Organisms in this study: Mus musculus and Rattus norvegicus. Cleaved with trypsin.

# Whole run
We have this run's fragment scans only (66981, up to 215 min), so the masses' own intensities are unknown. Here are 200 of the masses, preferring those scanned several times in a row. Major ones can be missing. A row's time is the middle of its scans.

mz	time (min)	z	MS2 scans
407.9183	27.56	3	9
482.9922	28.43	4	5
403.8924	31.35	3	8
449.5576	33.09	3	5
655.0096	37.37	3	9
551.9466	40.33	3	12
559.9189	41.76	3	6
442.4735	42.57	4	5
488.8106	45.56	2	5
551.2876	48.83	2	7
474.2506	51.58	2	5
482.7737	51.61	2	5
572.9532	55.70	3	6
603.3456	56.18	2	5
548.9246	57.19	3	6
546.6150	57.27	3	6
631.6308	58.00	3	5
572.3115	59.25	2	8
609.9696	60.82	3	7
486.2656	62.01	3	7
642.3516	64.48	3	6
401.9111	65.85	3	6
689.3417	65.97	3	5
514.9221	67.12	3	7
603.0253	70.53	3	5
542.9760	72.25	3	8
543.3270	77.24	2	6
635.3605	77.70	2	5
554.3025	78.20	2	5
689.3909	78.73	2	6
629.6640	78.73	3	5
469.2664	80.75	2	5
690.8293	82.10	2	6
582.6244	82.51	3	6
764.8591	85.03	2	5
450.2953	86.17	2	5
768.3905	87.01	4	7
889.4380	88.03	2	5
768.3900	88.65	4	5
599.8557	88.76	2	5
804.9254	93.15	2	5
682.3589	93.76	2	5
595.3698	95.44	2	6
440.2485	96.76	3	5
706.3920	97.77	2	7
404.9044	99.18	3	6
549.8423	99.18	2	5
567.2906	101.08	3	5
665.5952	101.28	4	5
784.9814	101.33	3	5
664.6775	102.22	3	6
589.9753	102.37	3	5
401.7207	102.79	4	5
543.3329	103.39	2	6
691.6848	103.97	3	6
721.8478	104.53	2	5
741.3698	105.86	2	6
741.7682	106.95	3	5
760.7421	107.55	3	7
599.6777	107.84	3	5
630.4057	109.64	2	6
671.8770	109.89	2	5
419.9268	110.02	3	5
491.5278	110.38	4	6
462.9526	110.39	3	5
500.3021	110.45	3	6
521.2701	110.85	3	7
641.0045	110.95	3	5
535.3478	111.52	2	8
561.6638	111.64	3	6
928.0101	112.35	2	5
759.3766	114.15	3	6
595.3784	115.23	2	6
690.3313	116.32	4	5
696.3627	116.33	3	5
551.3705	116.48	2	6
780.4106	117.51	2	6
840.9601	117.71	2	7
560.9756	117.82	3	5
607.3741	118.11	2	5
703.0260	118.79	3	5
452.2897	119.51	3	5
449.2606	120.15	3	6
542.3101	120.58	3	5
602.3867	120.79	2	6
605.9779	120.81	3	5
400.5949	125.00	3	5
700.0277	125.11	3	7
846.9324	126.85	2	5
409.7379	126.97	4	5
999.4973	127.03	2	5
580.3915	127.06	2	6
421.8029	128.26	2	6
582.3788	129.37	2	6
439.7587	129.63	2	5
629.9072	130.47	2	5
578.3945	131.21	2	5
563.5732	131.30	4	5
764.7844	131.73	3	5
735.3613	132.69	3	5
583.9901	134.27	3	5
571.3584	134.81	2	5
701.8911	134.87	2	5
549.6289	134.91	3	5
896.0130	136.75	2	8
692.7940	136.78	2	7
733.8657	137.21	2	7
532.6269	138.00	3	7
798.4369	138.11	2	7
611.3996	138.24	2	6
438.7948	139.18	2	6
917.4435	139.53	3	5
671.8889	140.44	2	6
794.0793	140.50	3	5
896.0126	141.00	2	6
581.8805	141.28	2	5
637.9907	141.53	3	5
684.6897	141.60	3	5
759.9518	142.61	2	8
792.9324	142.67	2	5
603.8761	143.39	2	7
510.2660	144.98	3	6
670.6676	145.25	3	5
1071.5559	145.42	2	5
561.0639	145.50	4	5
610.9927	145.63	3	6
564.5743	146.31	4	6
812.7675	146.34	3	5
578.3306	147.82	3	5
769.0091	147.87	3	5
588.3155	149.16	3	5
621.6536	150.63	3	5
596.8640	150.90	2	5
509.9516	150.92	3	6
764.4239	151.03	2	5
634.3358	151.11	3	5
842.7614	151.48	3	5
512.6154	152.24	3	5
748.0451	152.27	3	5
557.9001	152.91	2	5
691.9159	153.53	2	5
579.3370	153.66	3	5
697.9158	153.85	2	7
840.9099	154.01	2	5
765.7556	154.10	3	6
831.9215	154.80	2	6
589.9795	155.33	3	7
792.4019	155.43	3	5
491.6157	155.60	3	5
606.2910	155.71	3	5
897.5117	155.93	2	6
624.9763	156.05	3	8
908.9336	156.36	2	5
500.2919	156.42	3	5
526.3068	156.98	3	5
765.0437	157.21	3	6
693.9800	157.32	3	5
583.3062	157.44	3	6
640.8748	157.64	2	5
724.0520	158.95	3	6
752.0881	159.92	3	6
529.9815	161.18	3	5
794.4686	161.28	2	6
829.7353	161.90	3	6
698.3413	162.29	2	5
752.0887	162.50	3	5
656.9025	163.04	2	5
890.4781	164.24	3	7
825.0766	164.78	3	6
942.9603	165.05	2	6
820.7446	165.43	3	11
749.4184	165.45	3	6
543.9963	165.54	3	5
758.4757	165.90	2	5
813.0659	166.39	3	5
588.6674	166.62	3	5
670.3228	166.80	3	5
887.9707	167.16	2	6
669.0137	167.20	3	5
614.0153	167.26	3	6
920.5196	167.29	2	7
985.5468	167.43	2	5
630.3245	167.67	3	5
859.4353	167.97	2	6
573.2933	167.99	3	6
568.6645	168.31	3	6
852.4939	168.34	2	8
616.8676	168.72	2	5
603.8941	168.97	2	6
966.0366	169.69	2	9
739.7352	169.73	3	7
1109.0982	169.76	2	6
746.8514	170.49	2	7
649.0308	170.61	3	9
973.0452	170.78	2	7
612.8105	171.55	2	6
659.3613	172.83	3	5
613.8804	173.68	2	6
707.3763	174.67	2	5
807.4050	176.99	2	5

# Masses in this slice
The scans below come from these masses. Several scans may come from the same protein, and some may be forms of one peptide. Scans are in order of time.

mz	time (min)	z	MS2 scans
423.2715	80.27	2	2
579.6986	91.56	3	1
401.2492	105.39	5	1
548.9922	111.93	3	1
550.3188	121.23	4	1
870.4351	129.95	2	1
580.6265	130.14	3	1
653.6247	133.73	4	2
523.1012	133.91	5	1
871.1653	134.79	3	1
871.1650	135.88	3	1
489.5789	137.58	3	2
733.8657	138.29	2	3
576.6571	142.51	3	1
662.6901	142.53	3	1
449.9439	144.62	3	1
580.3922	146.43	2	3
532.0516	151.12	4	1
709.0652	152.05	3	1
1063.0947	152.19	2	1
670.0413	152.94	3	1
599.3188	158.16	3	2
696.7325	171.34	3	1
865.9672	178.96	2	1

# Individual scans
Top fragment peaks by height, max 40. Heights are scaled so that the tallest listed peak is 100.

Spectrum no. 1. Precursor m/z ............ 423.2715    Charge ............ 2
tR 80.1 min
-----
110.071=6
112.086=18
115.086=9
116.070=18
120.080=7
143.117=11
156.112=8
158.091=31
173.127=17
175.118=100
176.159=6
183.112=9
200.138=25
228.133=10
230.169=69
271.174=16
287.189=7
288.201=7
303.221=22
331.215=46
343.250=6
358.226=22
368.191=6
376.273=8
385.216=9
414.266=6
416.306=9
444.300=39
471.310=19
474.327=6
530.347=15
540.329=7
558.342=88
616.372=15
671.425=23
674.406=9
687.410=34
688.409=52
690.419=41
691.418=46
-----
Fragment assignments: none
Candidate: unassigned

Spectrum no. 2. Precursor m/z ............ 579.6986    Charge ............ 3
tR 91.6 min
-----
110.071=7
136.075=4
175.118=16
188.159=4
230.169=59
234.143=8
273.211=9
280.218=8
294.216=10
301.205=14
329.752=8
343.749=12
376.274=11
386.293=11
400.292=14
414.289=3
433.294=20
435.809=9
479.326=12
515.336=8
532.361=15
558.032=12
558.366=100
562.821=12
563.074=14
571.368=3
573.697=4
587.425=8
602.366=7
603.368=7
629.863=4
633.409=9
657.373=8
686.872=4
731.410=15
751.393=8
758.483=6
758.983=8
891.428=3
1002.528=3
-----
Fragment assignments:
y1	376.27
y2	433.29
y3	532.36
y4	633.41
b1	587.43
b1 2+	294.22
b2 2+	343.75
b3 2+	400.29
b4 2+	435.81
b5 2+	479.33
b7 2+	603.37
y3-NH3	515.34
parent-CH4SO 3+	558.37
parent-H2O 3+	573.70
whole tag	230.17
Candidate: [+229.1629]-K[+229.1629]VIASM[+15.9949]TVGK[+229.1629] - very strong, 99%
Source protein: AP-1 complex subunit beta-1 (Ap1b1, P52303, Rattus norvegicus)

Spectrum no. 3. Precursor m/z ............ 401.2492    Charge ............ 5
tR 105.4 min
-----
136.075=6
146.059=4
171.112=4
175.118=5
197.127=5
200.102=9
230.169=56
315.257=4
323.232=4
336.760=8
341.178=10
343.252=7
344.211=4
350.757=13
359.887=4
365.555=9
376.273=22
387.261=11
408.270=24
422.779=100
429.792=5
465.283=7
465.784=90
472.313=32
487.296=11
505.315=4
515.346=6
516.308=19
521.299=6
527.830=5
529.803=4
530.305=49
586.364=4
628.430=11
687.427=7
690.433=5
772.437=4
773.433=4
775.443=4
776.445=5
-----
Fragment assignments:
y1	376.27
y3 2+	323.23
y4 2+	387.26
y5 2+	422.78
y6 2+	472.31
b1	343.25
b2 2+	350.76
b3 2+	408.27
b4 2+	465.78
b5 2+	530.31
y2-NH3	515.35
y3-NH3	628.43
y7-H2O 2+	527.83
b5-H2O 2+	521.30
a1	315.26
internal VA	171.11
internal AQ	200.10
whole tag	230.17
Candidate: [+229.1629]-LK[+229.1629]DDEVAQLRK[+229.1629] - very strong, 99%
Source protein: L-lactate dehydrogenase B chain (Ldhb, P42123, Rattus norvegicus)

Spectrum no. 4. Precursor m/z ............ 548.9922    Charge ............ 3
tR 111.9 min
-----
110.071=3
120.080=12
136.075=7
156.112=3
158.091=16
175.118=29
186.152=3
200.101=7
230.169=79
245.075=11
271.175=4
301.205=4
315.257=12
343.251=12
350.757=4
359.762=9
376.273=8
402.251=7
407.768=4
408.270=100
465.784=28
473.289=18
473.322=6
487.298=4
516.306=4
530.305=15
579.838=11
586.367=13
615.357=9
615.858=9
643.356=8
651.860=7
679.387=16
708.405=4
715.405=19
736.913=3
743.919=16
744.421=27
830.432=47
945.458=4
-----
Compared with scan 3, this peptide measures about 357.25 Da lighter. Shared peaks include scan 3's b1, b2 2+, b3 2+, b4 2+ and b5 2+.
Fragment assignments:
y1	175.12
y4	487.30
y5	586.37
y6	715.41
y7	830.43
y8	945.46
y9 2+	651.86
b1	343.25
b2 2+	350.76
b3 2+	408.27
b4 2+	465.78
b5 2+	530.31
b6 2+	579.84
b7 2+	615.36
b8 2+	679.39
y1-NH3	158.09
y2-NH3	271.18
a1	315.26
internal AQ	200.10
internal DE	245.08
internal K[+229.1629]D	473.29
whole tag	230.17
b7 2+ iso1	615.86
Candidate: [+229.1629]-LK[+229.1629]DDEVAQLR - very strong, 99%
Source protein: L-lactate dehydrogenase B chain (Ldhb, P42123, Rattus norvegicus)

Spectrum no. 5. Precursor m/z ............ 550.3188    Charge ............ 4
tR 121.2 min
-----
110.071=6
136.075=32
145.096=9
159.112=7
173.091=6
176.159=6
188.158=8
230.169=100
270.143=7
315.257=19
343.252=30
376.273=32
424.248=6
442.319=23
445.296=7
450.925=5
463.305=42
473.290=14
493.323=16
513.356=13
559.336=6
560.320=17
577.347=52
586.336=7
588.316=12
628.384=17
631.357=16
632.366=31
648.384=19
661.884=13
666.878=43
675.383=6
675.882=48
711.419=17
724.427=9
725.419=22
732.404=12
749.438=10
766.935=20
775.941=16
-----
Fragment assignments:
y1	376.27
y2	463.31
y3	577.35
y4	648.38
b1	343.25
b2	442.32
b3	513.36
b4	628.38
b5 2+	493.32
b7 2+	632.37
b8 2+	675.88
b9 2+	725.42
b10 2+	775.94
y2-H2O	445.30
y3-H2O	559.34
y3-NH3	560.32
y4-NH3	631.36
y5-NH3	732.40
b8-H2O 2+	666.88
b10-H2O 2+	766.94
a1	315.26
internal TA-CO	145.10
internal TA	173.09
internal DK[+229.1629]	473.29
internal DK[+229.1629]D	588.32
immonium Y	136.08
whole tag	230.17
Candidate: [+229.1629]-IVADK[+229.1629]DYSVTANSK[+229.1629] - very strong, 99%
Source protein: L-lactate dehydrogenase B chain (Ldhb, P42123, Rattus norvegicus)

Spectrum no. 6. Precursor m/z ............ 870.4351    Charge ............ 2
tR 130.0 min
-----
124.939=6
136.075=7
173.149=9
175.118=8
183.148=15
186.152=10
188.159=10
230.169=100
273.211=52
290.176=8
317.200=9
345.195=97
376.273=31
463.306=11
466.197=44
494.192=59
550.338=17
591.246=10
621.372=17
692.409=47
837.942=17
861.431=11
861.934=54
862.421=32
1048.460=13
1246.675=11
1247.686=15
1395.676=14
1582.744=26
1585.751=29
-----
Fragment assignments:
y1	376.27
y2	463.31
y3	550.34
y4	621.37
y5	692.41
y10	1246.68
y11	1395.68
b1	345.20
b2	494.19
b3	591.25
b7	1048.46
a1	317.20
a2	466.20
parent-H2O 2+	861.43
whole tag	230.17
y10 iso1	1247.69
Candidate: [+229.1629]-DC[+45.9877]PLNTEAASSK[+229.1629] - very strong, 99%
Source protein: AP-1 complex subunit beta-1 (Ap1b1, P52303, Rattus norvegicus)

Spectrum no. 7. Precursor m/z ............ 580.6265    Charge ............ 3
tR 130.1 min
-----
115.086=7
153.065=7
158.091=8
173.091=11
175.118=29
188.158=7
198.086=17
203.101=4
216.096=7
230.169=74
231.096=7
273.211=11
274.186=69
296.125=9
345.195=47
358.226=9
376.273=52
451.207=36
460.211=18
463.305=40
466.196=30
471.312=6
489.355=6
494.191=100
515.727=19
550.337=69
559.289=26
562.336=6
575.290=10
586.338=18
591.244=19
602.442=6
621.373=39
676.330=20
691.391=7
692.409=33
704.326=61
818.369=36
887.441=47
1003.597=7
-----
Same neutral mass as scan 6, in a different charge state and at about the same time. Recurring here: that scan's b1, b2, b3, y1, y2, y3, y4 and y5.
Fragment assignments:
y1	376.27
y2	463.31
y3	550.34
y4	621.37
y5	692.41
b1	345.20
b2	494.19
b3	591.24
b4	704.33
b5	818.37
a2	466.20
a4	676.33
internal NT-H2O	198.09
internal TE-CO	203.10
internal NT	216.10
internal TE	231.10
whole tag	230.17
Candidate: [+229.1629]-DC[+45.9877]PLNTEAASSK[+229.1629] - very strong, 99%
Source protein: AP-1 complex subunit beta-1 (Ap1b1, P52303, Rattus norvegicus)

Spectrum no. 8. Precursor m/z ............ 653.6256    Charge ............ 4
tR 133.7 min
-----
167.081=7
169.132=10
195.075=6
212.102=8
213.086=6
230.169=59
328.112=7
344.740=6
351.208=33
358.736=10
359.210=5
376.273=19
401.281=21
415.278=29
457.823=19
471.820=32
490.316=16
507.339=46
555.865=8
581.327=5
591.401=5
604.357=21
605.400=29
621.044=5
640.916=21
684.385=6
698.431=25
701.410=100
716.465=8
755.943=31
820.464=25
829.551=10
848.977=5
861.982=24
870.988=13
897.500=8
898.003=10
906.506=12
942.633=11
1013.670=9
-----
Fragment assignments:
y1	376.27
y2	490.32
y3	604.36
y4	701.41
y4 2+	351.21
b1	359.21
b2	716.47
b2 2+	358.74
b3	829.55
b3 2+	415.28
b4	942.63
b4 2+	471.82
b5	1013.67
b5 2+	507.34
b6 2+	555.87
b7 2+	605.40
b8 2+	640.92
b9 2+	698.43
b10 2+	755.94
b11 2+	820.46
b12 2+	870.99
b13 2+	906.51
y4-NH3	684.39
b12-H2O 2+	861.98
b13-H2O 2+	897.50
internal PN	212.10
whole tag	230.17
b13-H2O 2+ iso1	898.00
Candidate: [+229.1629]-EK[+229.1629]LIAPVADDETAVPNNK[+229.1629] - very strong, 99%
Source protein: L-lactate dehydrogenase B chain (Ldhb, P42123, Rattus norvegicus)

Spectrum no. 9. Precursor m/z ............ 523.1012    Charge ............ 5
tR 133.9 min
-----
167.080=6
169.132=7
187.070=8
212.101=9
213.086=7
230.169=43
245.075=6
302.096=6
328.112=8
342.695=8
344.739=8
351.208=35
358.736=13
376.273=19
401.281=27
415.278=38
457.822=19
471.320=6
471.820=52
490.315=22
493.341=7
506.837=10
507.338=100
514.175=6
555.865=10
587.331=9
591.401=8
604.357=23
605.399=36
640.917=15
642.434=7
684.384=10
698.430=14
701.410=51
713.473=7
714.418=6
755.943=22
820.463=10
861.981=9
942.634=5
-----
Same neutral mass as scan 8, in a different charge state and at about the same time. The peaks in common include scan 8's b9 2+, b10 2+, b11 2+, y1, y2, y3, y4 and y4 2+.
Fragment assignments:
y1	376.27
y2	490.32
y3	604.36
y4	701.41
y4 2+	351.21
b2 2+	358.74
b3 2+	415.28
b4	942.63
b4 2+	471.82
b5 2+	507.34
b6 2+	555.87
b7 2+	605.40
b8 2+	640.92
b9 2+	698.43
b10 2+	755.94
b11 2+	820.46
y3-NH3	587.33
y4-NH3	684.38
y4-NH3 2+	342.70
b12-H2O 2+	861.98
internal AD	187.07
internal PN	212.10
internal DE	245.08
internal ADD	302.10
whole tag	230.17
Candidate: [+229.1629]-EK[+229.1629]LIAPVADDETAVPNNK[+229.1629] - very strong, 99%
Source protein: L-lactate dehydrogenase B chain (Ldhb, P42123, Rattus norvegicus)

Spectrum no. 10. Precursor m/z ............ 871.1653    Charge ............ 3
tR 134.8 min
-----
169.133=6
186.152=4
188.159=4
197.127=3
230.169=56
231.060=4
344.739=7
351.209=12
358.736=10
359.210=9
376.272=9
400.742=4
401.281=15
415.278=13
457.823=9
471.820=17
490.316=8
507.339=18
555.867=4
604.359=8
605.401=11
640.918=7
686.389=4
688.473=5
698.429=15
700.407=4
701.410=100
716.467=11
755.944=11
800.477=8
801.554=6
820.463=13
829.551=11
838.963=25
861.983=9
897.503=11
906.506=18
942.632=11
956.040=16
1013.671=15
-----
Same neutral mass as scan 8, at another charge. Recurring here: scan 8's b10 2+, b11 2+, b13 2+, y1, y2, y3, y4 and y4 2+.
Fragment assignments:
y1	376.27
y2	490.32
y3	604.36
y4	701.41
y4 2+	351.21
y5	800.48
y5 2+	400.74
b1	359.21
b2	716.47
b2 2+	358.74
b3	829.55
b3 2+	415.28
b4	942.63
b4 2+	471.82
b5	1013.67
b5 2+	507.34
b6 2+	555.87
b7 2+	605.40
b8 2+	640.92
b9 2+	698.43
b10 2+	755.94
b11 2+	820.46
b13 2+	906.51
b14 2+	956.04
b12-H2O 2+	861.98
b13-H2O 2+	897.50
a2	688.47
a3	801.55
internal PV-CO	169.13
internal PV	197.13
internal DD	231.06
whole tag	230.17
Candidate: [+229.1629]-EK[+229.1629]LIAPVADDETAVPNNK[+229.1629] - very strong, 99%
Source protein: L-lactate dehydrogenase B chain (Ldhb, P42123, Rattus norvegicus)

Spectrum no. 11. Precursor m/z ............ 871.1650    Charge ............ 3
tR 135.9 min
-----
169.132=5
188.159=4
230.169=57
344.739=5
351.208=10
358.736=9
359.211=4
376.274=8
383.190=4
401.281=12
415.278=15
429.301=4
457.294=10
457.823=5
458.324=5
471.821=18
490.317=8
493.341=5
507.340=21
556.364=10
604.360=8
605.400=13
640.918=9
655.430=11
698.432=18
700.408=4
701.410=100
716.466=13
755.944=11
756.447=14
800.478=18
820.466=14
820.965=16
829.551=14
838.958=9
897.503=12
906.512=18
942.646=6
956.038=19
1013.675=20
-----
Same neutral mass as scan 8, in a different charge state, but 2 min later. Shared peaks include scan 8's b10 2+, b11 2+, b13 2+, y1, y2, y3, y4 and y4 2+.
Fragment assignments:
y1	376.27
y2	490.32
y3	604.36
y4	701.41
y4 2+	351.21
y5	800.48
b1	359.21
b2	716.47
b2 2+	358.74
b3	829.55
b3 2+	415.28
b4 2+	471.82
b5	1013.68
b5 2+	507.34
b7 2+	605.40
b8 2+	640.92
b9 2+	698.43
b10 2+	755.94
b11 2+	820.47
b13 2+	906.51
b14 2+	956.04
b13-H2O 2+	897.50
internal PVAD	383.19
whole tag	230.17
b10 2+ iso1	756.45
b11 2+ iso1	820.97
Candidate: [+229.1629]-EK[+229.1629]LIAPVADDETAVPNNK[+229.1629] - very strong, 99%
Source protein: L-lactate dehydrogenase B chain (Ldhb, P42123, Rattus norvegicus)

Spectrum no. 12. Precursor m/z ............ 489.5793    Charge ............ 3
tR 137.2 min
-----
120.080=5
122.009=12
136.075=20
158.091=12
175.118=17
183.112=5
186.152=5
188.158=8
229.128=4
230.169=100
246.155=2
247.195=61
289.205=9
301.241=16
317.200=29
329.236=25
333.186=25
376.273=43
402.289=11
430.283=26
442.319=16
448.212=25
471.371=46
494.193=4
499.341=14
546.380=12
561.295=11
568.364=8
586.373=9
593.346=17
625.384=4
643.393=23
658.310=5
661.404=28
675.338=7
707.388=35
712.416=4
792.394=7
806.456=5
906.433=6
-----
Fragment assignments:
y1	175.12
y2	246.16
y3	333.19
y4	448.21
y5	561.30
y6	675.34
b1	329.24
b2	442.32
b3	499.34
b4	586.37
b5	643.39
b6	792.39
b7	906.43
y1-NH3	158.09
y2-NH3	229.13
y6-NH3	658.31
b4-H2O	568.36
b5-H2O	625.38
a1	301.24
whole tag	230.17
Candidate: [+229.1629]-VIGSGC[+45.9877]NLDSAR - very strong, 99%
Source protein: L-lactate dehydrogenase B chain (Ldhb, P42123, Rattus norvegicus) (or a close relative)

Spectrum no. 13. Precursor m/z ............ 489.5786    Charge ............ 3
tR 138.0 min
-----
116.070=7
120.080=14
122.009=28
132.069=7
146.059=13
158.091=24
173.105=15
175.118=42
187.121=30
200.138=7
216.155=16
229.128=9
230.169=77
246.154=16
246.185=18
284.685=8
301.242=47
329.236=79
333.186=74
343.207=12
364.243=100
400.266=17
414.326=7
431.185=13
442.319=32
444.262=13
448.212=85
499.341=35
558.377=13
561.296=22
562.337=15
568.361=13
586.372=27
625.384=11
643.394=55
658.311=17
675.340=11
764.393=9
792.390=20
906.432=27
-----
The same precursor as scan 12. Shared peaks include scan 12's b6, b7, y1, y2, y3, y4, y5 and y6.
Fragment assignments:
y1	175.12
y2	246.15
y3	333.19
y4	448.21
y5	561.30
y6	675.34
b1	329.24
b2	442.32
b3	499.34
b4	586.37
b5	643.39
b6	792.39
b7	906.43
y1-NH3	158.09
y2-NH3	229.13
y4-NH3	431.19
y6-NH3	658.31
b4-H2O	568.36
b5-H2O	625.38
a1	301.24
a2	414.33
a4	558.38
a6	764.39
whole tag	230.17
Candidate: [+229.1629]-VIGSGC[+45.9877]NLDSAR - very strong, 99%
Source protein: L-lactate dehydrogenase B chain (Ldhb, P42123, Rattus norvegicus) (or a close relative)

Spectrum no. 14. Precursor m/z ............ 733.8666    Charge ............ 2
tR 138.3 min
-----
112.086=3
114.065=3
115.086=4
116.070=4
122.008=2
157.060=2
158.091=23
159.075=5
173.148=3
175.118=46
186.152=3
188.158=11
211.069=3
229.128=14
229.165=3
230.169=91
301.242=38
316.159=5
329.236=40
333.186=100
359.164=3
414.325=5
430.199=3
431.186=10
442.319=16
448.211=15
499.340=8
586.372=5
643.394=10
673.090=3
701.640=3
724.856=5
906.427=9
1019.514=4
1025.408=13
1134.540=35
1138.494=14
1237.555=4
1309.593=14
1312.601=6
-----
Same neutral mass as scan 12, in a different charge state. Recurring here: scan 12's b2, b3, b4, b5, b7, y1, y3 and y4.
Fragment assignments:
y1	175.12
y3	333.19
y4	448.21
y10	1025.41
y11	1138.49
b1	329.24
b2	442.32
b3	499.34
b4	586.37
b5	643.39
b7	906.43
b8	1019.51
b9	1134.54
y1-NH3	158.09
y2-NH3	229.13
y3-NH3	316.16
y4-H2O	430.20
y4-NH3	431.19
a1	301.24
a2	414.33
parent-H2O 2+	724.86
internal SA	159.08
immonium R-NH3	112.09
whole tag	230.17
Candidate: [+229.1629]-VIGSGC[+45.9877]NLDSAR - very strong, 99%
Source protein: L-lactate dehydrogenase B chain (Ldhb, P42123, Rattus norvegicus) (or a close relative)

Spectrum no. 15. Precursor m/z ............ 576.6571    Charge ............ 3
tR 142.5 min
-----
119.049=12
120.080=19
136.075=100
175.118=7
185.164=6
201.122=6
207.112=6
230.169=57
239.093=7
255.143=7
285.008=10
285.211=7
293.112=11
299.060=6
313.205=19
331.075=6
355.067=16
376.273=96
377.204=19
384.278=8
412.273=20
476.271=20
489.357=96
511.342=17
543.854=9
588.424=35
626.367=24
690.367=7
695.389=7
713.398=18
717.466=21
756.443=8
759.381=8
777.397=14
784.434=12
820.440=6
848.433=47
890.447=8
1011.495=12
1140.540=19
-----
Fragment assignments:
y1	376.27
y2	489.36
y3	588.42
y4	717.47
b1	377.20
b2	476.27
b4	690.37
b5	777.40
b6	848.43
b7	1011.50
b8	1140.54
b2-CH4SO	412.27
b3-CH4SO	511.34
b4-CH4SO	626.37
b5-CH4SO	713.40
b5-H2O	759.38
b6-CH4SO	784.43
a6	820.44
internal YE	293.11
immonium Y	136.08
whole tag	230.17
Candidate: [+229.1629]-M[+15.9949]VVDSAYEVIK[+229.1629] - very strong, 99%
Source protein: L-lactate dehydrogenase B chain (Ldhb, P42123, Rattus norvegicus)

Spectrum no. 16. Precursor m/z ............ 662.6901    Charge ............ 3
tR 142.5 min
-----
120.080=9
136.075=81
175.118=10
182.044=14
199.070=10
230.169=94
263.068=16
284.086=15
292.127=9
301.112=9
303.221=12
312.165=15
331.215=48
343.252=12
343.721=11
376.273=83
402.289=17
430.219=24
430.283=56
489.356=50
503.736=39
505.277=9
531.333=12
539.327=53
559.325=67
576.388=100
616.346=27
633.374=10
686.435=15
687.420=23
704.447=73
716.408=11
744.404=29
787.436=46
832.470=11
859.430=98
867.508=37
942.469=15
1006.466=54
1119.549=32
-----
Fragment assignments:
y1	376.27
y2	489.36
y3	576.39
y4	704.45
y5	867.51
b1	331.22
b2	430.28
b3	559.33
b4	616.35
b5	744.40
b6	859.43
b7	1006.47
b8	1119.55
y4-H2O	686.44
y4-NH3	687.42
y4-H2O 2+	343.72
b7-CH4SO	942.47
a1	303.22
a2	402.29
a3	531.33
a5	716.41
internal DM[+15.9949]	263.07
internal YQ	292.13
internal GQD	301.11
immonium Y	136.08
whole tag	230.17
Candidate: [+229.1629]-TVEGQDM[+15.9949]LYQSLK[+229.1629] - very strong, 99%
Source protein: AP-1 complex subunit beta-1 (Ap1b1, P52303, Rattus norvegicus)

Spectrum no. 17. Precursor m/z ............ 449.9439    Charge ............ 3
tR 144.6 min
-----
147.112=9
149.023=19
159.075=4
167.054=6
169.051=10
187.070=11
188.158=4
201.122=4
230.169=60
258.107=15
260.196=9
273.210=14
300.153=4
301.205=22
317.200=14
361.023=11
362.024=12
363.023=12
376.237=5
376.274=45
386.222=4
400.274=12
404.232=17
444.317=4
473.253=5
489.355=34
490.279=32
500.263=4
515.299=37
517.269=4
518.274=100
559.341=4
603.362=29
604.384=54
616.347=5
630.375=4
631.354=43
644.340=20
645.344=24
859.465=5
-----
Fragment assignments:
y1	376.27
y2	489.36
y3	604.38
b1	317.20
b2	404.23
b3	518.27
b4	631.35
b6	859.47
b2-H2O	386.22
b3-H2O	500.26
a2	376.24
a3	490.28
a4	603.36
whole tag	230.17
Candidate: [+229.1629]-SSNLLDLK[+229.1629] - very strong, 99%
Source protein: AP-1 complex subunit beta-1 (Ap1b1, P52303, Rattus norvegicus) (or a close relative)

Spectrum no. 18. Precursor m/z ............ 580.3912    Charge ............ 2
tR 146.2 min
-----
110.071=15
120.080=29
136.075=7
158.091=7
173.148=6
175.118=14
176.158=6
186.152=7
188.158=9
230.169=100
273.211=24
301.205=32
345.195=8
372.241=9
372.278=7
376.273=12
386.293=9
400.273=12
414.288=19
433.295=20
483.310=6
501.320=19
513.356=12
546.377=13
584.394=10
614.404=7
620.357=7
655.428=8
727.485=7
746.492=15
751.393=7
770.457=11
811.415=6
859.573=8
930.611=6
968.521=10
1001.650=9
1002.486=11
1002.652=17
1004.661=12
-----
Fragment assignments:
y1	376.27
y2	433.30
y3	546.38
y5	746.49
y6	859.57
b1	301.21
b2	414.29
b3	501.32
b4	614.40
b5	727.49
b3-H2O	483.31
a1	273.21
a2	386.29
whole tag	230.17
Candidate: [+229.1629]-ALSLIGK[+229.1629] - weak, 50%; or [+229.1629]-AISILGK[+229.1629] - weak, 50%
Source protein: L-lactate dehydrogenase B chain (Ldhb, P42123, Rattus norvegicus) (or a close relative)

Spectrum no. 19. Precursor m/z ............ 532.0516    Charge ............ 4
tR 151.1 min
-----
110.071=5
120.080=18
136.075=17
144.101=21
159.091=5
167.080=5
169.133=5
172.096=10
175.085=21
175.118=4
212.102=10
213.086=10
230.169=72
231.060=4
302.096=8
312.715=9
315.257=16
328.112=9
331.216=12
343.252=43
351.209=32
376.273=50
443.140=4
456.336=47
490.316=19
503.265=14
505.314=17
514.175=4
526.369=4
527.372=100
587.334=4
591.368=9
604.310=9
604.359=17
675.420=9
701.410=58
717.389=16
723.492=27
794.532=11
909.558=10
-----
Relative to scan 9, the neutral mass is about 486.29 Da lighter. Recurring here: scan 9's y1, y2, y3, y4 and y4 2+. Moved by the same mass: scan 9's b4 to 456.34 (b2 here).
Fragment assignments:
y1	376.27
y2	490.32
y3	604.36
y4	701.41
y4 2+	351.21
b1	343.25
b2	456.34
b3	527.37
b5	723.49
b6	794.53
b7	909.56
y3-NH3	587.33
a1	315.26
internal PN	212.10
internal DD	231.06
internal ADD	302.10
whole tag	230.17
Candidate: [+229.1629]-LIAPVADDETAVPNNK[+229.1629] - very strong, 99%
Source protein: L-lactate dehydrogenase B chain (Ldhb, P42123, Rattus norvegicus)

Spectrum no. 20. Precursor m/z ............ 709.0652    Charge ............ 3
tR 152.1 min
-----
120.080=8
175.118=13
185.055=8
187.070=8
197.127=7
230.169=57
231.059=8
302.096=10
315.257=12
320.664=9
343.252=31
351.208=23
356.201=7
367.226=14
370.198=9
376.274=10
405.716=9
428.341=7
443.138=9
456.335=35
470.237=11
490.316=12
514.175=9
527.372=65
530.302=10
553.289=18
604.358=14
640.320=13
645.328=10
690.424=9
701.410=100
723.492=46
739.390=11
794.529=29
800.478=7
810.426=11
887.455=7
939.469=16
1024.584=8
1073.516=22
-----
Same neutral mass as scan 19, in a different charge state. Recurring here: scan 19's b3, b5, b6, y1, y2, y3, y4 and y4 2+.
Fragment assignments:
y1	376.27
y2	490.32
y3	604.36
y4	701.41
y4 2+	351.21
y5	800.48
b1	343.25
b2	456.34
b3	527.37
b5	723.49
b6	794.53
b8	1024.58
a1	315.26
a2	428.34
internal AD	187.07
internal PV	197.13
internal DD	231.06
internal ADD	302.10
whole tag	230.17
Candidate: [+229.1629]-LIAPVADDETAVPNNK[+229.1629] - very strong, 99%
Source protein: L-lactate dehydrogenase B chain (Ldhb, P42123, Rattus norvegicus)

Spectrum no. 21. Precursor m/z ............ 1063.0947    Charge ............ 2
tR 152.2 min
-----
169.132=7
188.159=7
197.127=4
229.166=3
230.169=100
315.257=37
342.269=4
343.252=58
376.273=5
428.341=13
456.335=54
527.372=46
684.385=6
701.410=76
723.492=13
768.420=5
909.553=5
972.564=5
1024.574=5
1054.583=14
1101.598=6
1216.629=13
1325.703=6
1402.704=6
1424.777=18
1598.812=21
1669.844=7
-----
Same neutral mass as scan 20, in a different charge state and at about the same time. Recurring here: scan 20's b1, b2, b3, b5, b8, y1 and y4.
Fragment assignments:
y1	376.27
y4	701.41
y7	972.56
y8	1101.60
y9	1216.63
y11	1402.70
y13	1598.81
y14	1669.84
b1	343.25
b2	456.34
b3	527.37
b5	723.49
b7	909.55
b8	1024.57
b11	1325.70
b12	1424.78
y4-NH3	684.39
a1	315.26
a2	428.34
parent-NH3 2+	1054.58
internal PV-CO	169.13
internal PV	197.13
whole tag	230.17
Candidate: [+229.1629]-LIAPVADDETAVPNNK[+229.1629] - very strong, 99%
Source protein: L-lactate dehydrogenase B chain (Ldhb, P42123, Rattus norvegicus)

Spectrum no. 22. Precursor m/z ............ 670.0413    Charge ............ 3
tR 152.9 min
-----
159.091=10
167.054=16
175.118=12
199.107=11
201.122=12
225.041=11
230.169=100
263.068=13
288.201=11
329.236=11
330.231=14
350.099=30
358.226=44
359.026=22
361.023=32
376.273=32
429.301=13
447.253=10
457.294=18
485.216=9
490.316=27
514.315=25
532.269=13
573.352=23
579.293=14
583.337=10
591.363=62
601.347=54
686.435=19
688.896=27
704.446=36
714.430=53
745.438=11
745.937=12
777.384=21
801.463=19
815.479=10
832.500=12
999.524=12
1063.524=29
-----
Fragment assignments:
y1	376.27
y2	490.32
y3	591.36
y4	704.45
y5	832.50
b1	358.23
b2	457.29
b3	514.32
b4	601.35
b5	714.43
b6	801.46
b8	1063.52
y3-H2O	573.35
y4-H2O	686.44
y5-NH3	815.48
b4-H2O	583.34
b8-CH4SO	999.52
a1	330.23
a2	429.30
internal SI	201.12
internal M[+15.9949]D	263.07
internal SM[+15.9949]D	350.10
whole tag	230.17
Candidate: [+229.1629]-QVGSISM[+15.9949]DLQLTNK[+229.1629] - very strong, 99%
Source protein: AP-1 complex subunit beta-1 (Ap1b1, P52303, Rattus norvegicus)

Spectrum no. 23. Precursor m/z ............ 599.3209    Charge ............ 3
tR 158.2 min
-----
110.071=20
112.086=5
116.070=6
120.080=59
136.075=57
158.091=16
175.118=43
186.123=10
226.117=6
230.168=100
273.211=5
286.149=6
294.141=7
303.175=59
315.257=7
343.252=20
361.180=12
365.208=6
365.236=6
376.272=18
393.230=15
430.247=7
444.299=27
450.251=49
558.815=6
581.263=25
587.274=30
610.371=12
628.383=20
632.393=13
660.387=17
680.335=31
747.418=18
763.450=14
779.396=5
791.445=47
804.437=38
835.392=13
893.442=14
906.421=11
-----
Fragment assignments:
y1	175.12
y2	303.18
y4	581.26
y5	680.34
y6	779.40
y7	893.44
b1	393.23
b2	450.25
b4	660.39
b5	747.42
b6	804.44
y1-NH3	158.09
y2-NH3	286.15
a1	365.24
a4	632.39
immonium R-NH3	112.09
immonium Y	136.08
whole tag	230.17
Candidate: [+229.1629]-YGPLSGVNVVYDQR - very strong, 99%
Source protein: Transformer-2 protein homolog alpha (Tra2a, Q6PFR5, Mus musculus)
Probably co-isolated: [+229.1629]-ITPSYVAFTPEGER, charge 3, m/z 599.32; its peaks: y3 361.18, b2 444.30, y5 587.27, b4 628.38, b5 791.45, y7 835.39, y8 906.42

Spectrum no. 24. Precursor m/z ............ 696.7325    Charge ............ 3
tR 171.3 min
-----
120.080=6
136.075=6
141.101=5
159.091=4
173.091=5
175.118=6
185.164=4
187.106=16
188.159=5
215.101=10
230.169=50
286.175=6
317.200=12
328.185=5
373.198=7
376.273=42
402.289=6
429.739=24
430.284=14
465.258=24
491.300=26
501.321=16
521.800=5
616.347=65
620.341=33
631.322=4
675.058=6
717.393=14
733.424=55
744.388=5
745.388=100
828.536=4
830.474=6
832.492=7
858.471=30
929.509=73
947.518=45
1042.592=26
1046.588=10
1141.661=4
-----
Fragment assignments:
y1	376.27
y2	491.30
y3	620.34
y4	733.42
y5	832.49
y6	947.52
y7	1046.59
b1	317.20
b2	430.28
b3	501.32
b4	616.35
b5	745.39
b6	858.47
b7	929.51
b8	1042.59
b9	1141.66
y6-H2O 2+	465.26
a2	402.29
a5	717.39
a6	830.47
internal VD-CO	187.11
internal VD	215.10
internal LVD	328.19
whole tag	230.17
Candidate: [+229.1629]-SLADELALVDVLEDK[+229.1629] - very strong, 99%
Source protein: L-lactate dehydrogenase B chain (Ldhb, P42123, Rattus norvegicus)

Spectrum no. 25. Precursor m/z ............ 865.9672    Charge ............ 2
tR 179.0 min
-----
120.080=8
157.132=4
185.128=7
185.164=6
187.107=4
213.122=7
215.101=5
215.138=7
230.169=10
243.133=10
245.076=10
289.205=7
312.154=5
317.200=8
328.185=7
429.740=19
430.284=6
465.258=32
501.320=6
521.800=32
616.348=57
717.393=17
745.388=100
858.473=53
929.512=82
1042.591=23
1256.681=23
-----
Against scan 24, this peptide measures about 357.26 Da lighter. Shared peaks include scan 24's b1, b2, b3, b4, b5, b6, b7 and b8.
Fragment assignments:
b1	317.20
b2	430.28
b3	501.32
b4	616.35
b5	745.39
b6	858.47
b7	929.51
b8	1042.59
b10	1256.68
y2-H2O	245.08
a1	289.21
a5	717.39
internal LA-CO	157.13
internal LA	185.13
internal VD-CO	187.11
internal VD	215.10
internal EL-CO	215.14
internal EL	243.13
internal LVD	328.19
whole tag	230.17
Candidate: [+229.1629]-SLADELALVDVLED - very strong, 99%
Source protein: L-lactate dehydrogenase B chain (Ldhb, P42123, Rattus norvegicus)

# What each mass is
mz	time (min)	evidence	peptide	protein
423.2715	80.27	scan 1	unlabelled	-
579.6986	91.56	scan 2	[+229.1629]-K[+229.1629]VIASM[+15.9949]TVGK[+229.1629]	Ap1b1
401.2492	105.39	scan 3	[+229.1629]-LK[+229.1629]DDEVAQLRK[+229.1629]	Ldhb
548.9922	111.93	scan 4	[+229.1629]-LK[+229.1629]DDEVAQLR	Ldhb
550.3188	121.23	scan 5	[+229.1629]-IVADK[+229.1629]DYSVTANSK[+229.1629]	Ldhb
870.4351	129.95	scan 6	[+229.1629]-DC[+45.9877]PLNTEAASSK[+229.1629]	Ap1b1
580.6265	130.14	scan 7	[+229.1629]-DC[+45.9877]PLNTEAASSK[+229.1629]	Ap1b1
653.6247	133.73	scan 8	[+229.1629]-EK[+229.1629]LIAPVADDETAVPNNK[+229.1629]	Ldhb
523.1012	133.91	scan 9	[+229.1629]-EK[+229.1629]LIAPVADDETAVPNNK[+229.1629]	Ldhb
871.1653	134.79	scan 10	[+229.1629]-EK[+229.1629]LIAPVADDETAVPNNK[+229.1629]	Ldhb
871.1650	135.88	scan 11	[+229.1629]-EK[+229.1629]LIAPVADDETAVPNNK[+229.1629]	Ldhb
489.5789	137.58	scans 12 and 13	[+229.1629]-VIGSGC[+45.9877]NLDSAR	Ldhb (or a close relative)
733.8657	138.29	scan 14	[+229.1629]-VIGSGC[+45.9877]NLDSAR	Ldhb (or a close relative)
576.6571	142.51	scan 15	[+229.1629]-M[+15.9949]VVDSAYEVIK[+229.1629]	Ldhb
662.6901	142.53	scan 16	[+229.1629]-TVEGQDM[+15.9949]LYQSLK[+229.1629]	Ap1b1
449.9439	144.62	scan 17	[+229.1629]-SSNLLDLK[+229.1629]	Ap1b1 (or a close relative)
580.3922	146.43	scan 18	[+229.1629]-ALSLIGK[+229.1629] (I or L uncertain)	Ldhb (or a close relative)
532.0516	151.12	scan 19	[+229.1629]-LIAPVADDETAVPNNK[+229.1629]	Ldhb
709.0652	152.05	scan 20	[+229.1629]-LIAPVADDETAVPNNK[+229.1629]	Ldhb
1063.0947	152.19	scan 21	[+229.1629]-LIAPVADDETAVPNNK[+229.1629]	Ldhb
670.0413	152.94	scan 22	[+229.1629]-QVGSISM[+15.9949]DLQLTNK[+229.1629]	Ap1b1
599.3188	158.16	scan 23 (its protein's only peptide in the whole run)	[+229.1629]-YGPLSGVNVVYDQR	Tra2a (rests on one peptide)
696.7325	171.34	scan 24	[+229.1629]-SLADELALVDVLEDK[+229.1629]	Ldhb
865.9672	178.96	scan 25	[+229.1629]-SLADELALVDVLED	Ldhb

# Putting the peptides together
- Scans 2, 6, 7, 16, 17 and 22: 5 peptides of AP-1 complex subunit beta-1 (Ap1b1, P52303, Rattus norvegicus). These scans cover residues 36-45, 193-200, 744-757, 868-879 and 892-904 of its 949 residues. 1 of the peptides could also come from a close relative.
- Scans 3, 4, 5, 8, 9, 10, 11, 12, 13, 14, 15, 18, 19, 20, 21, 24 and 25: 10 peptides of L-lactate dehydrogenase B chain (Ldhb, P42123, Rattus norvegicus). These scans cover residues 6-23, 37-58, 78-91, 159-170, 234-244 and 309-319 of its 334 residues. 2 of the peptides could also come from a close relative.